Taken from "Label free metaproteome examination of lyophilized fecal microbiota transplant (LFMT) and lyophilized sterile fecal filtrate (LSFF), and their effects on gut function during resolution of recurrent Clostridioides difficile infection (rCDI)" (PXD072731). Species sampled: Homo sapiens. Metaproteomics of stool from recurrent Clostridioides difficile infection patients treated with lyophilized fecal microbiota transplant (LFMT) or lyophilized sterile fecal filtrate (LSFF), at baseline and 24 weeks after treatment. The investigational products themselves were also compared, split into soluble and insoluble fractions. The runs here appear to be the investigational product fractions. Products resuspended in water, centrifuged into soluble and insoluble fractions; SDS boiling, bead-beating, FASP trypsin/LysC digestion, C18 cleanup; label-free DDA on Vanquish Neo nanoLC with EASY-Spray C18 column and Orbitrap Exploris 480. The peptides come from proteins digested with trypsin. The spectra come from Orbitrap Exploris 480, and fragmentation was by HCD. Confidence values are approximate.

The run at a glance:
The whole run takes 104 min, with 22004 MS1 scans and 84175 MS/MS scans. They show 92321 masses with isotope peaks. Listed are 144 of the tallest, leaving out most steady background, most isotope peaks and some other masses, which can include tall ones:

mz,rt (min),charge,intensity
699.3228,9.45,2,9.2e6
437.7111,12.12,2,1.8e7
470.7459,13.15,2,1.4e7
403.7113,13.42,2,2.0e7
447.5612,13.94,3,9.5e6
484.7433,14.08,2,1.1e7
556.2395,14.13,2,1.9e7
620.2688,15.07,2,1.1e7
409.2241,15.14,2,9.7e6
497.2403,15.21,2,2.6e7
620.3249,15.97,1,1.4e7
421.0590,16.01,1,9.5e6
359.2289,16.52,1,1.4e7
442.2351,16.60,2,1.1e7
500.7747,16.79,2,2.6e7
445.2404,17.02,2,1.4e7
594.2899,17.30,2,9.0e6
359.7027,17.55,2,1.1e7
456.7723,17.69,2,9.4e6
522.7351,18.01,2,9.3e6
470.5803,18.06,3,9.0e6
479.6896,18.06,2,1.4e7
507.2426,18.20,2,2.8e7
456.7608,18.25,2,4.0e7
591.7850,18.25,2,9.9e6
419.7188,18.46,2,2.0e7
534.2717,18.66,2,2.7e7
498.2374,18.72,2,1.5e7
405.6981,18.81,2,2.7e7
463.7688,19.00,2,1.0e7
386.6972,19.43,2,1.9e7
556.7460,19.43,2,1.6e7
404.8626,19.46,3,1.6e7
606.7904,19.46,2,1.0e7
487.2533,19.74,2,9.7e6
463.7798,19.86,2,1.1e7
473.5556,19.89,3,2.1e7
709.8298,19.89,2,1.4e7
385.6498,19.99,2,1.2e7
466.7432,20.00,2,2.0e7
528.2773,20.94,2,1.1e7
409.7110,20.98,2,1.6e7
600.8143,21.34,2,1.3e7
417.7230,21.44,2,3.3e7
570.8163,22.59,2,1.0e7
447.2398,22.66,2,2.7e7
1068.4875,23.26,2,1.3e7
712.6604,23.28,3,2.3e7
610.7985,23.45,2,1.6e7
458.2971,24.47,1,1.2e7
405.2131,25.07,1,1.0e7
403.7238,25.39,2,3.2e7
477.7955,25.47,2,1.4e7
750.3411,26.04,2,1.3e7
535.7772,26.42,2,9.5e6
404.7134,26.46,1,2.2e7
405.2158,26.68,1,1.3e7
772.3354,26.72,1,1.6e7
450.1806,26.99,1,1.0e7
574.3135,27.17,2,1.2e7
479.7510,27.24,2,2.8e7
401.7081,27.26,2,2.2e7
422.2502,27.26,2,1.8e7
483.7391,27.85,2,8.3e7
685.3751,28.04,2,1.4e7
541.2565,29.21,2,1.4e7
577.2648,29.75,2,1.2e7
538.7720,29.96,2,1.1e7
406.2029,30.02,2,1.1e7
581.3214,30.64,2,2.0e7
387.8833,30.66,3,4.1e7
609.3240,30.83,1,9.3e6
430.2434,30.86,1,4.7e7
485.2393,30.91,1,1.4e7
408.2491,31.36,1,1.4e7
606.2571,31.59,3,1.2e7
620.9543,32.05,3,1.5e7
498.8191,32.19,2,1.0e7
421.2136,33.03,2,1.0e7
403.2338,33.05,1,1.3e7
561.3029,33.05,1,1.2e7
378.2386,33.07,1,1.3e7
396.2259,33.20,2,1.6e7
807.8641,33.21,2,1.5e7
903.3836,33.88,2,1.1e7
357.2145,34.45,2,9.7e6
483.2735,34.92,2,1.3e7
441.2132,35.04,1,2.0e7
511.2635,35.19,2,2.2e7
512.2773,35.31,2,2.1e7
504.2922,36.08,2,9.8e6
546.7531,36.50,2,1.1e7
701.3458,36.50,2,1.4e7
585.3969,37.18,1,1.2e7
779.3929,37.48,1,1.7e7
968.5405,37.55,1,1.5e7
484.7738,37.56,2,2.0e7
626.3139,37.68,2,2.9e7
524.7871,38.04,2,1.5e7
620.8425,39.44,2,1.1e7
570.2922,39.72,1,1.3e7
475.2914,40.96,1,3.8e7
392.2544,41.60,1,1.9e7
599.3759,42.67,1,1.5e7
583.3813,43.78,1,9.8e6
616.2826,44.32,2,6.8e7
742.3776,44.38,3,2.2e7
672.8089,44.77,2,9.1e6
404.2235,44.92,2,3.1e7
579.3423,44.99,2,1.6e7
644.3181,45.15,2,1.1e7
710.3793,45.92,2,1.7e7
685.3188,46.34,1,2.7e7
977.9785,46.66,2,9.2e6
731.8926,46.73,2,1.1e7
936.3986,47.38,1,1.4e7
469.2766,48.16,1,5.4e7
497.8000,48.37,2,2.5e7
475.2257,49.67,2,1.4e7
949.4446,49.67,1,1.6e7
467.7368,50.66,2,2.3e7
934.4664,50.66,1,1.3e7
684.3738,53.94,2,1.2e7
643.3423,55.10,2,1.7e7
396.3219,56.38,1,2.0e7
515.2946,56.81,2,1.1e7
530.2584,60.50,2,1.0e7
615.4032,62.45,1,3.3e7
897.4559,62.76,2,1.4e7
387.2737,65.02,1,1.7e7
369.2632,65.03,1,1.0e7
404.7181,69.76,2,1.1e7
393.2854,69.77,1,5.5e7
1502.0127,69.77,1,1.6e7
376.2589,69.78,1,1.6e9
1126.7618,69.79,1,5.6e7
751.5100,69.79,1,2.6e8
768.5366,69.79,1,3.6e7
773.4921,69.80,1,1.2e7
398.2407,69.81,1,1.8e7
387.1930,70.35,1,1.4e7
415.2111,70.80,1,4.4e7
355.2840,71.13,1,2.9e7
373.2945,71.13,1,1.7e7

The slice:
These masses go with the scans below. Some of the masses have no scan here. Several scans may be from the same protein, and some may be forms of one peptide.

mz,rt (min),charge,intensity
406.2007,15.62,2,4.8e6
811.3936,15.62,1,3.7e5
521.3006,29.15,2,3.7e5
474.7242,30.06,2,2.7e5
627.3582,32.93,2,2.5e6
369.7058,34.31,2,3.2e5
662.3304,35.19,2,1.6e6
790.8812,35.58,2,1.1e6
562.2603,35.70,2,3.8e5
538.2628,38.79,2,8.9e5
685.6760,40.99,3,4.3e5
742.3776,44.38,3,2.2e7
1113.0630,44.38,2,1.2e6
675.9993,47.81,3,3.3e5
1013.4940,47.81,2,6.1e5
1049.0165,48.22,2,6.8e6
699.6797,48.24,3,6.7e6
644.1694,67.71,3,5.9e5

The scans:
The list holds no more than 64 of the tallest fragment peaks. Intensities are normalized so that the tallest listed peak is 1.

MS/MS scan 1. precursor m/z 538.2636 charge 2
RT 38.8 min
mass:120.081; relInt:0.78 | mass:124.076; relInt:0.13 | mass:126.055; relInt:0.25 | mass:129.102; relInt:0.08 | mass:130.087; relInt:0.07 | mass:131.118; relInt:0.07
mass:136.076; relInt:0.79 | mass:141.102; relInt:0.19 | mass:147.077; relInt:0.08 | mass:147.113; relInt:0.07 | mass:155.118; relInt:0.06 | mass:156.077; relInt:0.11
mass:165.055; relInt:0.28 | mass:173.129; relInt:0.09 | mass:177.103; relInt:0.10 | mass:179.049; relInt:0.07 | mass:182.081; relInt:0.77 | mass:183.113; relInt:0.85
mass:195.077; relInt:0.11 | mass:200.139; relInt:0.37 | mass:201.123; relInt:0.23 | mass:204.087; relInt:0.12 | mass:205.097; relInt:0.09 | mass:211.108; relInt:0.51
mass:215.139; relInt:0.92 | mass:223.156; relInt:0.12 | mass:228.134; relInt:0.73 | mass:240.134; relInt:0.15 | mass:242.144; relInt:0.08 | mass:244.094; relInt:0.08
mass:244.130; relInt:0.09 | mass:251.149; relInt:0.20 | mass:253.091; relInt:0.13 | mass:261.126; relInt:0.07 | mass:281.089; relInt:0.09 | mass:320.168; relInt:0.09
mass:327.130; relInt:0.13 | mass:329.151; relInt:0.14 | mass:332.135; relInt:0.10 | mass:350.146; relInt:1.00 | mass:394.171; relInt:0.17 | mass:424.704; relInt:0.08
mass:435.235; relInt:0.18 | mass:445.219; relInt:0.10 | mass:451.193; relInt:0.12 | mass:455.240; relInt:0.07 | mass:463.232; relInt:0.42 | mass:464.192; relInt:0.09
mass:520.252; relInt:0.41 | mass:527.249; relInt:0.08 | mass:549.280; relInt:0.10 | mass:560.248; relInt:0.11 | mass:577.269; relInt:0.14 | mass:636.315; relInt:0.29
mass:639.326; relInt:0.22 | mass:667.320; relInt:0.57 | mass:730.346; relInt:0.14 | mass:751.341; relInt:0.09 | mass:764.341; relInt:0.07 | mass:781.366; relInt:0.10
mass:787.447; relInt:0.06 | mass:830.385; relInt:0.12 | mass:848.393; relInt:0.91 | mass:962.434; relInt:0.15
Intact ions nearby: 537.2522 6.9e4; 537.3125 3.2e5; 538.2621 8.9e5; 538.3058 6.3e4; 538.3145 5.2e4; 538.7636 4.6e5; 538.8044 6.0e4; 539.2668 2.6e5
Proposed sequence: INPDHIGFY (0.99)
Peak labels: Imm-F = 120.081; Imm-Y = 136.076; internal-GF-CO = 177.103; y1 = 182.081; a2 = 200.139; internal-GF = 205.097; b2-NH3 = 211.108; internal-HI-CO = 223.156; b2 = 228.134; internal-HI = 251.149; internal-DH = 253.091; internal-NPD = 327.130; y2 = 329.151; internal-PDH = 350.146; y7++ = 424.704; internal-HIGF = 455.240; internal-PDHI = 463.232; internal-NPDH = 464.192; internal-PDHIG = 520.252; a5 = 549.280; b5-NH3 = 560.248; b5 = 577.269; y5 = 636.315; internal-PDHIGF = 667.320; b7-NH3 = 730.346; y6 = 751.341; y7-H2O = 830.385; y7 = 848.393; y8 = 962.434

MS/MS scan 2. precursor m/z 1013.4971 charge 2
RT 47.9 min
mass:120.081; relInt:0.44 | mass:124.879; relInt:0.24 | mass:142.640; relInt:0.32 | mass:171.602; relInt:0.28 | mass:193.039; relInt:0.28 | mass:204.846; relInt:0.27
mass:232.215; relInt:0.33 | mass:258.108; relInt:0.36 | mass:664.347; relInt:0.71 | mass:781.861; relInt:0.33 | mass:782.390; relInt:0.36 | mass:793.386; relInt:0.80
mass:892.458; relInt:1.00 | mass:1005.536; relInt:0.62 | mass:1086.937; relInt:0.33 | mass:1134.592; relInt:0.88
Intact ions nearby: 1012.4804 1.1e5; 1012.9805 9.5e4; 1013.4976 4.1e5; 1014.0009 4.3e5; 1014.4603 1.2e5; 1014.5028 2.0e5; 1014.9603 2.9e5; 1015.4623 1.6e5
Proposed sequence: LGEHNIEVLEGNEQFINA (0.90)
Peak labels: Imm-F = 120.081; internal-EQ = 258.108; b6 = 664.347; b14++ = 781.861; b7 = 793.386; b8 = 892.458; b9 = 1005.536; b10 = 1134.592

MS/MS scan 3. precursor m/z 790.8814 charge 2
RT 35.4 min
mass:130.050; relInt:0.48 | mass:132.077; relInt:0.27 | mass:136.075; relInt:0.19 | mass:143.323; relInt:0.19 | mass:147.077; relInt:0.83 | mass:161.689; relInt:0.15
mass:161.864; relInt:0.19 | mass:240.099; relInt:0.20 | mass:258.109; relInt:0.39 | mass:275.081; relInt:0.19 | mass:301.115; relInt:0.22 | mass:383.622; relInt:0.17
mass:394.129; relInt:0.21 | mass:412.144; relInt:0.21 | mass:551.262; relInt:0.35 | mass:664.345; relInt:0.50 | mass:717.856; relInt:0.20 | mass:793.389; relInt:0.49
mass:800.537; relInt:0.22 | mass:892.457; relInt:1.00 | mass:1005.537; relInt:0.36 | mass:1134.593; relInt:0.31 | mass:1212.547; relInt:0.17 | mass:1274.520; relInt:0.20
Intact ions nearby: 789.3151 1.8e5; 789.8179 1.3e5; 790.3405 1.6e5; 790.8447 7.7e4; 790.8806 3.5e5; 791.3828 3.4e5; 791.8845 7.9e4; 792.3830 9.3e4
Against scan 2, the neutral mass is about 445.23 Da lighter. The peaks in common include scan 2's b6, b7, b8, b9 and b10.
Proposed sequence: LGEHNIEVLEGNEQ (0.99)
Peak labels: y1-NH3 = 130.050; y1 = 147.077; y2-H2O = 258.109; internal-EGN = 301.115; b5 = 551.262; b6 = 664.345; b13++ = 717.856; b7 = 793.389; b8 = 892.457; b9 = 1005.537; b10 = 1134.593

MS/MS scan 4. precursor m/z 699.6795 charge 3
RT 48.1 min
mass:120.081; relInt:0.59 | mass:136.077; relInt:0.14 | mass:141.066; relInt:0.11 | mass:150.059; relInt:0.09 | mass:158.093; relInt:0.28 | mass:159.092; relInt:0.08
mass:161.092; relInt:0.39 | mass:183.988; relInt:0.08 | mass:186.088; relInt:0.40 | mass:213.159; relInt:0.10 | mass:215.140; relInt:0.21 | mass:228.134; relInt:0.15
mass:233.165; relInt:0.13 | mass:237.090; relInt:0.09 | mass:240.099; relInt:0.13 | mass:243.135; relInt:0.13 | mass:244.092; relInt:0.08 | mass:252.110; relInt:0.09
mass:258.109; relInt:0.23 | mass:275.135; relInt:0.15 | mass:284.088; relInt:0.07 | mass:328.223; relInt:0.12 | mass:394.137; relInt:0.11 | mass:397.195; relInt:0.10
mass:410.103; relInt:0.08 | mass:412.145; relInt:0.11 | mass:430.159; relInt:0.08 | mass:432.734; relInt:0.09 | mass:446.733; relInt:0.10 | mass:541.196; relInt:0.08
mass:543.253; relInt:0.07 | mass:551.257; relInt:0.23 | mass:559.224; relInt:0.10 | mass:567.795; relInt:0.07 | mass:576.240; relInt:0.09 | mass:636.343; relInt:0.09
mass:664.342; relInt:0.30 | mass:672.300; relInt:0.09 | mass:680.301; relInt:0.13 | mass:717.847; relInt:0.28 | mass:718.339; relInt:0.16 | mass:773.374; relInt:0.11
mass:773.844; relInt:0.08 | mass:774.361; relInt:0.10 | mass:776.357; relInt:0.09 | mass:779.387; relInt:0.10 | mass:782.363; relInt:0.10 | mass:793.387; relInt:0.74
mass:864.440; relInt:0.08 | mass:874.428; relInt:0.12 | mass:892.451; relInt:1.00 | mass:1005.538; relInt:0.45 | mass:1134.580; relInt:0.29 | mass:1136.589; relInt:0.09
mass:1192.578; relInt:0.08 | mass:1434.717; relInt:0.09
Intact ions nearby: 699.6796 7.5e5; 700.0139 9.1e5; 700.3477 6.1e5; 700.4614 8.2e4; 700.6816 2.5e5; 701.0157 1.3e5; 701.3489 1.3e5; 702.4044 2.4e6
Compared with scan 2, the neutral mass is about 71.04 Da heavier. Shared peaks include scan 2's b6, b7, b8, b9 and b10.
Proposed sequence: LGEHNIEVLEGNEQFINAA (0.99)
Peak labels: Imm-F = 120.081; internal-NA-CO = 158.093; y2 = 161.092; internal-NA = 186.088; internal-VL = 213.159; internal-IE-CO = 215.140; internal-NI = 228.134; internal-IE = 243.135; internal-NE = 244.092; internal-HN = 252.110; y3-NH3 = 258.109; y3 = 275.135; b7++ = 397.195; internal-EGNE = 430.159; b8++ = 446.733; b5 = 551.257; b10++ = 567.795; a6 = 636.343; b6 = 664.342; b13++ = 717.847; b7-NH3 = 776.357; b7 = 793.387; b8 = 892.451; b9 = 1005.538; b10 = 1134.580

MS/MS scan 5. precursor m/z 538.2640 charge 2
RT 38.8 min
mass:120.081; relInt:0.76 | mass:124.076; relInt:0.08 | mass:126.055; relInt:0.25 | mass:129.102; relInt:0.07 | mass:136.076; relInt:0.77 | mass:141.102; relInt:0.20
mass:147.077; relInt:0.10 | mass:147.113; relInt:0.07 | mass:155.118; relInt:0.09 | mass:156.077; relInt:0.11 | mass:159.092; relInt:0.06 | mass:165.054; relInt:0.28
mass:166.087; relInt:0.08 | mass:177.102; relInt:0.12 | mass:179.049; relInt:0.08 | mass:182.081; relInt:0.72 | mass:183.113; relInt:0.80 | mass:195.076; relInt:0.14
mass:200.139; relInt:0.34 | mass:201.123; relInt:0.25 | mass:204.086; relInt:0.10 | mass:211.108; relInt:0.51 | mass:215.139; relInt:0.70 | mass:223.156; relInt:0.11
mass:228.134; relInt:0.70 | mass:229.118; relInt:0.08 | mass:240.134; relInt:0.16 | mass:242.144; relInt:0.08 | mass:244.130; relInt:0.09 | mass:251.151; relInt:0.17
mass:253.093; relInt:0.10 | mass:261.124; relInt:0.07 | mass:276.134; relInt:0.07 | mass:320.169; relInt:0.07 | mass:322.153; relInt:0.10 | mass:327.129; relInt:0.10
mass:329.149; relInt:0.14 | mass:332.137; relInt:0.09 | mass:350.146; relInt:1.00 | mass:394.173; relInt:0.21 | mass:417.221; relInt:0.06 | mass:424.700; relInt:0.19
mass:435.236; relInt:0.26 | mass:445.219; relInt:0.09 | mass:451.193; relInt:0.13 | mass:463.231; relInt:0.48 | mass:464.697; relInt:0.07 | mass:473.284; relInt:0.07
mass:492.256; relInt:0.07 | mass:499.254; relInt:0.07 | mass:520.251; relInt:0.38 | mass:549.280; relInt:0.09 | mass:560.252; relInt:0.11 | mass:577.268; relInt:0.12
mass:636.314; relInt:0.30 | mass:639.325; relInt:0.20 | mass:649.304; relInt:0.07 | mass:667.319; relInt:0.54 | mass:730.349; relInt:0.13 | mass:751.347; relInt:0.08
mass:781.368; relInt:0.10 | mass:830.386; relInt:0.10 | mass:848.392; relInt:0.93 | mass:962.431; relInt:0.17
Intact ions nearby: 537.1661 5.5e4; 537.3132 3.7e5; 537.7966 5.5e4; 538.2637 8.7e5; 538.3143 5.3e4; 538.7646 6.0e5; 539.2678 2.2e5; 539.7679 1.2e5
Same precursor as scan 1 and at about the same time. Recurring here: scan 1's b5, y1, y2, y5, y6, y7, y7++ and y8.
Proposed sequence: INPDHIGFY (0.99)
Peak labels: Imm-F = 120.081; Imm-Y = 136.076; y1 = 182.081; a2 = 200.139; b2-NH3 = 211.108; internal-HI-CO = 223.156; b2 = 228.134; internal-HI = 251.151; internal-DH = 253.093; internal-NPD = 327.129; y2 = 329.149; internal-PDH = 350.146; y7++ = 424.700; internal-PDHI = 463.231; y4 = 499.254; internal-PDHIG = 520.251; a5 = 549.280; b5-NH3 = 560.252; b5 = 577.268; y5 = 636.314; internal-PDHIGF = 667.319; b7-NH3 = 730.349; y6 = 751.347; y7-H2O = 830.386; y7 = 848.392; y8 = 962.431

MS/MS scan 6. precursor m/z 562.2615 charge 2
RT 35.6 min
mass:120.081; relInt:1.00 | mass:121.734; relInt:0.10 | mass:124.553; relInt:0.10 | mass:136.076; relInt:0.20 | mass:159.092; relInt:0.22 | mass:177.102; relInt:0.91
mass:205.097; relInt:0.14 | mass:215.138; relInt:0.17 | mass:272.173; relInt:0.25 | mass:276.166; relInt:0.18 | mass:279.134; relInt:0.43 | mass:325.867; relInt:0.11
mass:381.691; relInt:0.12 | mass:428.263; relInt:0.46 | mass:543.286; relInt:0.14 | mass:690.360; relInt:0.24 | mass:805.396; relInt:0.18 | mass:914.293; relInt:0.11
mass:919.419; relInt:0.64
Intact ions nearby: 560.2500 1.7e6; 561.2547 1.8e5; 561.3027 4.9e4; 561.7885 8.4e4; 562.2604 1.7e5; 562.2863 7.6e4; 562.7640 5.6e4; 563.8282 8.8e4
Proposed sequence: GFGGDFDGVPR (0.99)
Peak labels: Imm-F = 120.081; a2 = 177.102; b2 = 205.097; y2 = 272.173; y4 = 428.263; y5 = 543.286; y6 = 690.360; y7 = 805.396; y9 = 919.419

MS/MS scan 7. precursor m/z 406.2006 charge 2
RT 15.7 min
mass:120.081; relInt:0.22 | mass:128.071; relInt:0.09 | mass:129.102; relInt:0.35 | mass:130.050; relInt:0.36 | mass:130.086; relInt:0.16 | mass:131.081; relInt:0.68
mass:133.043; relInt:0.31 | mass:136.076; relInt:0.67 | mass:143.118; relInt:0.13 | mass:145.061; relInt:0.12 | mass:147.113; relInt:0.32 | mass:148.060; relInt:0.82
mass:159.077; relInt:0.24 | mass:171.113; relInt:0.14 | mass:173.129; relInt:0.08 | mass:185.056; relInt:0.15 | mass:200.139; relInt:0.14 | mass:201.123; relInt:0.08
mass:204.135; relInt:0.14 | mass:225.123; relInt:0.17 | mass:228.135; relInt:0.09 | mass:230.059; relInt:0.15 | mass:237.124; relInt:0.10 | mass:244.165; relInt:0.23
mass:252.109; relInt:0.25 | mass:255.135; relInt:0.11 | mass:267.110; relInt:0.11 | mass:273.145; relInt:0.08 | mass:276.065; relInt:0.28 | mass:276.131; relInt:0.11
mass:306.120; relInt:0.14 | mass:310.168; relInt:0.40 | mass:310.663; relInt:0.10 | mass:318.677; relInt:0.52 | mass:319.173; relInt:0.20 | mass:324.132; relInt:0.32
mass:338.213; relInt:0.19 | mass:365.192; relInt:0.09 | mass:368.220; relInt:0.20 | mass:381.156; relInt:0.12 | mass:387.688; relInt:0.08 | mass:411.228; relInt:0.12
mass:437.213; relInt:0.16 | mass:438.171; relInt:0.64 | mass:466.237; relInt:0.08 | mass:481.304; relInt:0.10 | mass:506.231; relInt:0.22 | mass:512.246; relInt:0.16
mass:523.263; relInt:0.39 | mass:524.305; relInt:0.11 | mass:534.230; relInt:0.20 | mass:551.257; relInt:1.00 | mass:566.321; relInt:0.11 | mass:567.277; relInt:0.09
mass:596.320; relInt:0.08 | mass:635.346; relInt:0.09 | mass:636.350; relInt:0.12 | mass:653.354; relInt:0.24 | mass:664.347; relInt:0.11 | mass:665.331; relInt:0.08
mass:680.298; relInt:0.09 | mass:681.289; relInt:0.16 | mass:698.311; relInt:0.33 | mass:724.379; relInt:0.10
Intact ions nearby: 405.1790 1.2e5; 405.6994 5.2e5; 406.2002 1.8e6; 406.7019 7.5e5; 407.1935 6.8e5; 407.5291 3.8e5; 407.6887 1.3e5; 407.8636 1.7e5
Proposed sequence: LGEHNIE (0.98)
Peak labels: y1-H2O = 130.050; a2 = 143.118; y1 = 148.060; b2 = 171.113; b5++ = 276.131; internal-GEH-H2O = 306.120; internal-GEH = 324.132; internal-HNI = 365.192; b4 = 437.213; internal-GEHN = 438.171; y4 = 512.246; a5 = 523.263; b5-NH3 = 534.230; b5 = 551.257; a6 = 636.350; b6 = 664.347; y6-H2O = 680.298; y6-NH3 = 681.289; y6 = 698.311

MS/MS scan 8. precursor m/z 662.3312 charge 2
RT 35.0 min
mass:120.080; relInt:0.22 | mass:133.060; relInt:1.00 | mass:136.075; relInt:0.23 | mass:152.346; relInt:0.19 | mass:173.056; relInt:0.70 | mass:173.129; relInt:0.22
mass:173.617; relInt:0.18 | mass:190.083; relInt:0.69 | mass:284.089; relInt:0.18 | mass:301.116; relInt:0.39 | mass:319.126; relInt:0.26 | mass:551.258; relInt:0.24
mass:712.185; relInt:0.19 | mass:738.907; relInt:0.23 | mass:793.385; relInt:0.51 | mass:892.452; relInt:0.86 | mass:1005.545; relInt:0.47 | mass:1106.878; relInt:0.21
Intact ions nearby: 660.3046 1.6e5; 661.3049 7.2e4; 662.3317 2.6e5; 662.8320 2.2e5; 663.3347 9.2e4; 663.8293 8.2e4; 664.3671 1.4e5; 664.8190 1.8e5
Relative to scan 3, this peptide measures about 257.10 Da lighter. Recurring here: that scan's b5, b7, b8 and b9.
Proposed sequence: LGEHNIEVLEGN (0.99)
Peak labels: y1 = 133.060; y2-NH3 = 173.056; y2 = 190.083; y3-H2O = 301.116; y3 = 319.126; b5 = 551.258; b7 = 793.385; b8 = 892.452; b9 = 1005.545

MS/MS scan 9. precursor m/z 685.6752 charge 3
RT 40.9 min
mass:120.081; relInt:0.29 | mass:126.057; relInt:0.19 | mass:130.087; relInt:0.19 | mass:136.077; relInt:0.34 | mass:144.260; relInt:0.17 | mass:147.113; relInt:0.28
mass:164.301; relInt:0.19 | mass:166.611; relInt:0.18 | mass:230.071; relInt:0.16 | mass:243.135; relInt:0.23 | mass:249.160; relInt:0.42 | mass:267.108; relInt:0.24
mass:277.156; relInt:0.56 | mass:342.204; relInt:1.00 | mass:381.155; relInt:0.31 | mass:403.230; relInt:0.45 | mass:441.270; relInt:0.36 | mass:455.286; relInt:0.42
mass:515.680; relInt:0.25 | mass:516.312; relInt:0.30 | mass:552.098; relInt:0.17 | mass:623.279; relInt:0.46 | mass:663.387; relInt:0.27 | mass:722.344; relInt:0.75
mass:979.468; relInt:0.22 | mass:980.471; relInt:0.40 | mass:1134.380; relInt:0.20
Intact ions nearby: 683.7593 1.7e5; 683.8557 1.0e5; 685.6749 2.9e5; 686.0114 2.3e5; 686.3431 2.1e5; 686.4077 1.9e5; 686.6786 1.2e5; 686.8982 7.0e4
Proposed sequence: EHNIEVLEGNEQFINAAK (0.90)
Peak labels: Imm-F = 120.081; y1-NH3 = 130.087; y1 = 147.113; b2 = 267.108; internal-IEV = 342.204; b3 = 381.155; y4 = 403.230; internal-IEVL = 455.286; y5 = 516.312; b5 = 623.279; y6 = 663.387; b6 = 722.344

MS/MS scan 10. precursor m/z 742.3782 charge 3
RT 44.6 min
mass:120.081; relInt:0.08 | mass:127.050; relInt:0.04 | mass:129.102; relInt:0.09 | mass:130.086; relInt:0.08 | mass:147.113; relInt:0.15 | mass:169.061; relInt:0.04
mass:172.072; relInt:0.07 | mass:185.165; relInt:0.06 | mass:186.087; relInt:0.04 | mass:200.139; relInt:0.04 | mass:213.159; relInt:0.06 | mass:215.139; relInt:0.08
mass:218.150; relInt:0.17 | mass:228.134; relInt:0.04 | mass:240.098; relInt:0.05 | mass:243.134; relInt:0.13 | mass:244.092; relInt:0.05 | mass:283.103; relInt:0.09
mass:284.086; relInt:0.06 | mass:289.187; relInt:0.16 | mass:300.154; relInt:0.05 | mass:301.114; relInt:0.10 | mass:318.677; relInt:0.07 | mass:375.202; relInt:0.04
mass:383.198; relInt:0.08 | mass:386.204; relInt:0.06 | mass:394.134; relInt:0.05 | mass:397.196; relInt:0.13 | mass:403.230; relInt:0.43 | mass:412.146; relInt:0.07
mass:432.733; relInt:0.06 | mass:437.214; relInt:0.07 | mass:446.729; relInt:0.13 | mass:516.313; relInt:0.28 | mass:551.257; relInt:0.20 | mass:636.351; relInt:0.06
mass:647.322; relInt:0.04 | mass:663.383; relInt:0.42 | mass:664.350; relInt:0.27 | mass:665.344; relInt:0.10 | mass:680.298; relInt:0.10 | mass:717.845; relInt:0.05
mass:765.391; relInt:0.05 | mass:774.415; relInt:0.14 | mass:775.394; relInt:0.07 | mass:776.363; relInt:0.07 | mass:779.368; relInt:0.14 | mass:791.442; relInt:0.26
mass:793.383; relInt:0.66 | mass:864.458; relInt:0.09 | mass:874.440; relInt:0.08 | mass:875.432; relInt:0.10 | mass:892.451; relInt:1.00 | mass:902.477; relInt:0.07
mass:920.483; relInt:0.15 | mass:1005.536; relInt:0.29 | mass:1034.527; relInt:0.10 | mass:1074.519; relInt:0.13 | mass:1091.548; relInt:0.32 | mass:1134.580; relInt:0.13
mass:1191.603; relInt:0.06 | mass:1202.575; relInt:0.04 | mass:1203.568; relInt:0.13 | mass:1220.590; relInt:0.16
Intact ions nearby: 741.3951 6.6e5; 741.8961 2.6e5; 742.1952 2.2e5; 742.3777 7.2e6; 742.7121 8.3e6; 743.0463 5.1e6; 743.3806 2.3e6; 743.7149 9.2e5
Against scan 4, this peptide measures about 128.10 Da heavier. The peaks in common include scan 4's b5, b7, b7++, b8, b8++, b9, b10 and b13++. Moved by the same mass: scan 4's y2 to 289.187 (y3 here), y3 to 403.230 (y4 here).
Proposed sequence: LGEHNIEVLEGNEQFINAAK (0.99)
Peak labels: Imm-F = 120.081; y1-H2O = 129.102; y1-NH3 = 130.086; y1 = 147.113; internal-GN = 172.072; internal-VL-CO = 185.165; internal-NA = 186.087; y2-H2O = 200.139; internal-VL = 213.159; internal-IE-CO = 215.139; y2 = 218.150; internal-NI = 228.134; internal-IE = 243.134; internal-NE = 244.092; internal-EGN-H2O = 283.103; y3 = 289.187; b3 = 300.154; internal-EGN = 301.114; internal-FIN = 375.202; y4-NH3 = 386.204; b7++ = 397.196; y4 = 403.230; b4 = 437.214; b8++ = 446.729; y5 = 516.313; b5 = 551.257; y6 = 663.383; b13++ = 717.845; a7 = 765.391; y7-NH3 = 774.415; b7-NH3 = 776.363; y7 = 791.442; b7 = 793.383; a8 = 864.458; b8-H2O = 874.440; b8-NH3 = 875.432; b8 = 892.451; y8-H2O = 902.477; y8 = 920.483; b9 = 1005.536; y9 = 1034.527; y10-NH3 = 1074.519; y10 = 1091.548; b10 = 1134.580; b11 = 1191.603; y11-H2O = 1202.575; y11-NH3 = 1203.568; y11 = 1220.590

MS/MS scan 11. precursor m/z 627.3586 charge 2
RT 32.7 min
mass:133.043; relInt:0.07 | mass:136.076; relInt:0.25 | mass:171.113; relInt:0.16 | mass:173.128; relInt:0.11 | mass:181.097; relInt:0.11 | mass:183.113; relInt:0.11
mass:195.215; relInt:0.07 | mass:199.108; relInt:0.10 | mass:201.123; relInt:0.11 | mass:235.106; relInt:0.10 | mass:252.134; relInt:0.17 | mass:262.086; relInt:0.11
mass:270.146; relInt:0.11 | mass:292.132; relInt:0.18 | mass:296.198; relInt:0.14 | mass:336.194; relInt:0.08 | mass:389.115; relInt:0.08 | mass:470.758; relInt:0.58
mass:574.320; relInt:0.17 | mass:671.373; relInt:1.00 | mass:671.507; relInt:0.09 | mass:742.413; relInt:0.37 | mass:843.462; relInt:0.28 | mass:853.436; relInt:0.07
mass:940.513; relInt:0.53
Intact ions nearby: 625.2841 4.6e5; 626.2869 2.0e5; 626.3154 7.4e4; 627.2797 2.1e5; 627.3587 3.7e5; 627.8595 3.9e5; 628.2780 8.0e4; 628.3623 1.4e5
Proposed sequence: ISLPTAPPATGTK (0.99)
Peak labels: internal-PT-CO = 171.113; a2 = 173.128; internal-PT-H2O = 181.097; b2-H2O = 183.113; internal-PT = 199.108; b2 = 201.123; internal-PTA-H2O = 252.134; internal-PTA = 270.146; b3-H2O = 296.198; y7++ = 336.194; y10++ = 470.758; y6 = 574.320; y7 = 671.373; y8 = 742.413; y9 = 843.462; y10 = 940.513

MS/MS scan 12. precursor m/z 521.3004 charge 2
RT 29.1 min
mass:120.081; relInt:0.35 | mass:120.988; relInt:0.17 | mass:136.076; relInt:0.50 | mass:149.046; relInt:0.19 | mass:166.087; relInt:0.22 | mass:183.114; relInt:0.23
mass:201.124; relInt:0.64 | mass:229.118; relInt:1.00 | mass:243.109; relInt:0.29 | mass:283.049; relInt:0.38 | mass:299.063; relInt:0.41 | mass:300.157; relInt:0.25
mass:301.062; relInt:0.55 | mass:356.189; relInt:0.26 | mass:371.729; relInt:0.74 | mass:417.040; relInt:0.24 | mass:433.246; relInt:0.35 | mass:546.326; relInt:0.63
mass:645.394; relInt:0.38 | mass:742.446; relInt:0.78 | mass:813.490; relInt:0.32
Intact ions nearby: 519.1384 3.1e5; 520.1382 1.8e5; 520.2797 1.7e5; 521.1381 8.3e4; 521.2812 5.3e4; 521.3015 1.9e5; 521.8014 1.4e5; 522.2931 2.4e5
Proposed sequence: LDAPVLSQAK (0.99)
Peak labels: a2 = 201.124; b2 = 229.118; b3 = 300.157; y7++ = 371.729; y4 = 433.246; y5 = 546.326; y6 = 645.394; y7 = 742.446; y8 = 813.490

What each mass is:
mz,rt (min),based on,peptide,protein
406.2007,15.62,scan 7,LGEHNIE,PRSS1 (or a close relative)
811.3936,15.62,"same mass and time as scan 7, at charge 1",LGEHNIE,PRSS1 (or a close relative)
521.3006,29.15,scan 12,LDAPVLSQAK,PRSS1
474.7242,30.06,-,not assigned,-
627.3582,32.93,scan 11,ISLPTAPPATGTK,PRSS1
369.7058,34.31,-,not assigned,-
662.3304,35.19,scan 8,LGEHNIEVLEGN,PRSS1 (or a close relative)
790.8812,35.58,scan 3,LGEHNIEVLEGNEQ,PRSS1 (or a close relative)
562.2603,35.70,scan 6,GFGGDFDGVPR,DPEP1
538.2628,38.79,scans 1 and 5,INPDHIGFY,ENPEP
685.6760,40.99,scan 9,EHNIEVLEGNEQFINAAK,PRSS1 (or a close relative)
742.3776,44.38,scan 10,LGEHNIEVLEGNEQFINAAK,PRSS1 (or a close relative)
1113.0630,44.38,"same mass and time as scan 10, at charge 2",LGEHNIEVLEGNEQFINAAK,PRSS1 (or a close relative)
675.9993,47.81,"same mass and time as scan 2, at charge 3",LGEHNIEVLEGNEQFINA,PRSS1 (or a close relative)
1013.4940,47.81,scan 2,LGEHNIEVLEGNEQFINA,PRSS1 (or a close relative)
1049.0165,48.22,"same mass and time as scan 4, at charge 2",LGEHNIEVLEGNEQFINAA,PRSS1 (or a close relative)
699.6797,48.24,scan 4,LGEHNIEVLEGNEQFINAA,PRSS1 (or a close relative)
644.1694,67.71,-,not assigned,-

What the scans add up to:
- Scans 2, 3, 4, 7, 8, 9, 10, 11 and 12: 9 peptides of Serine protease 1 (PRSS1, P07477). These scans cover residues 73-92, 126-138 and 161-170 of its 247 residues. 7 of the peptides could also come from a close relative.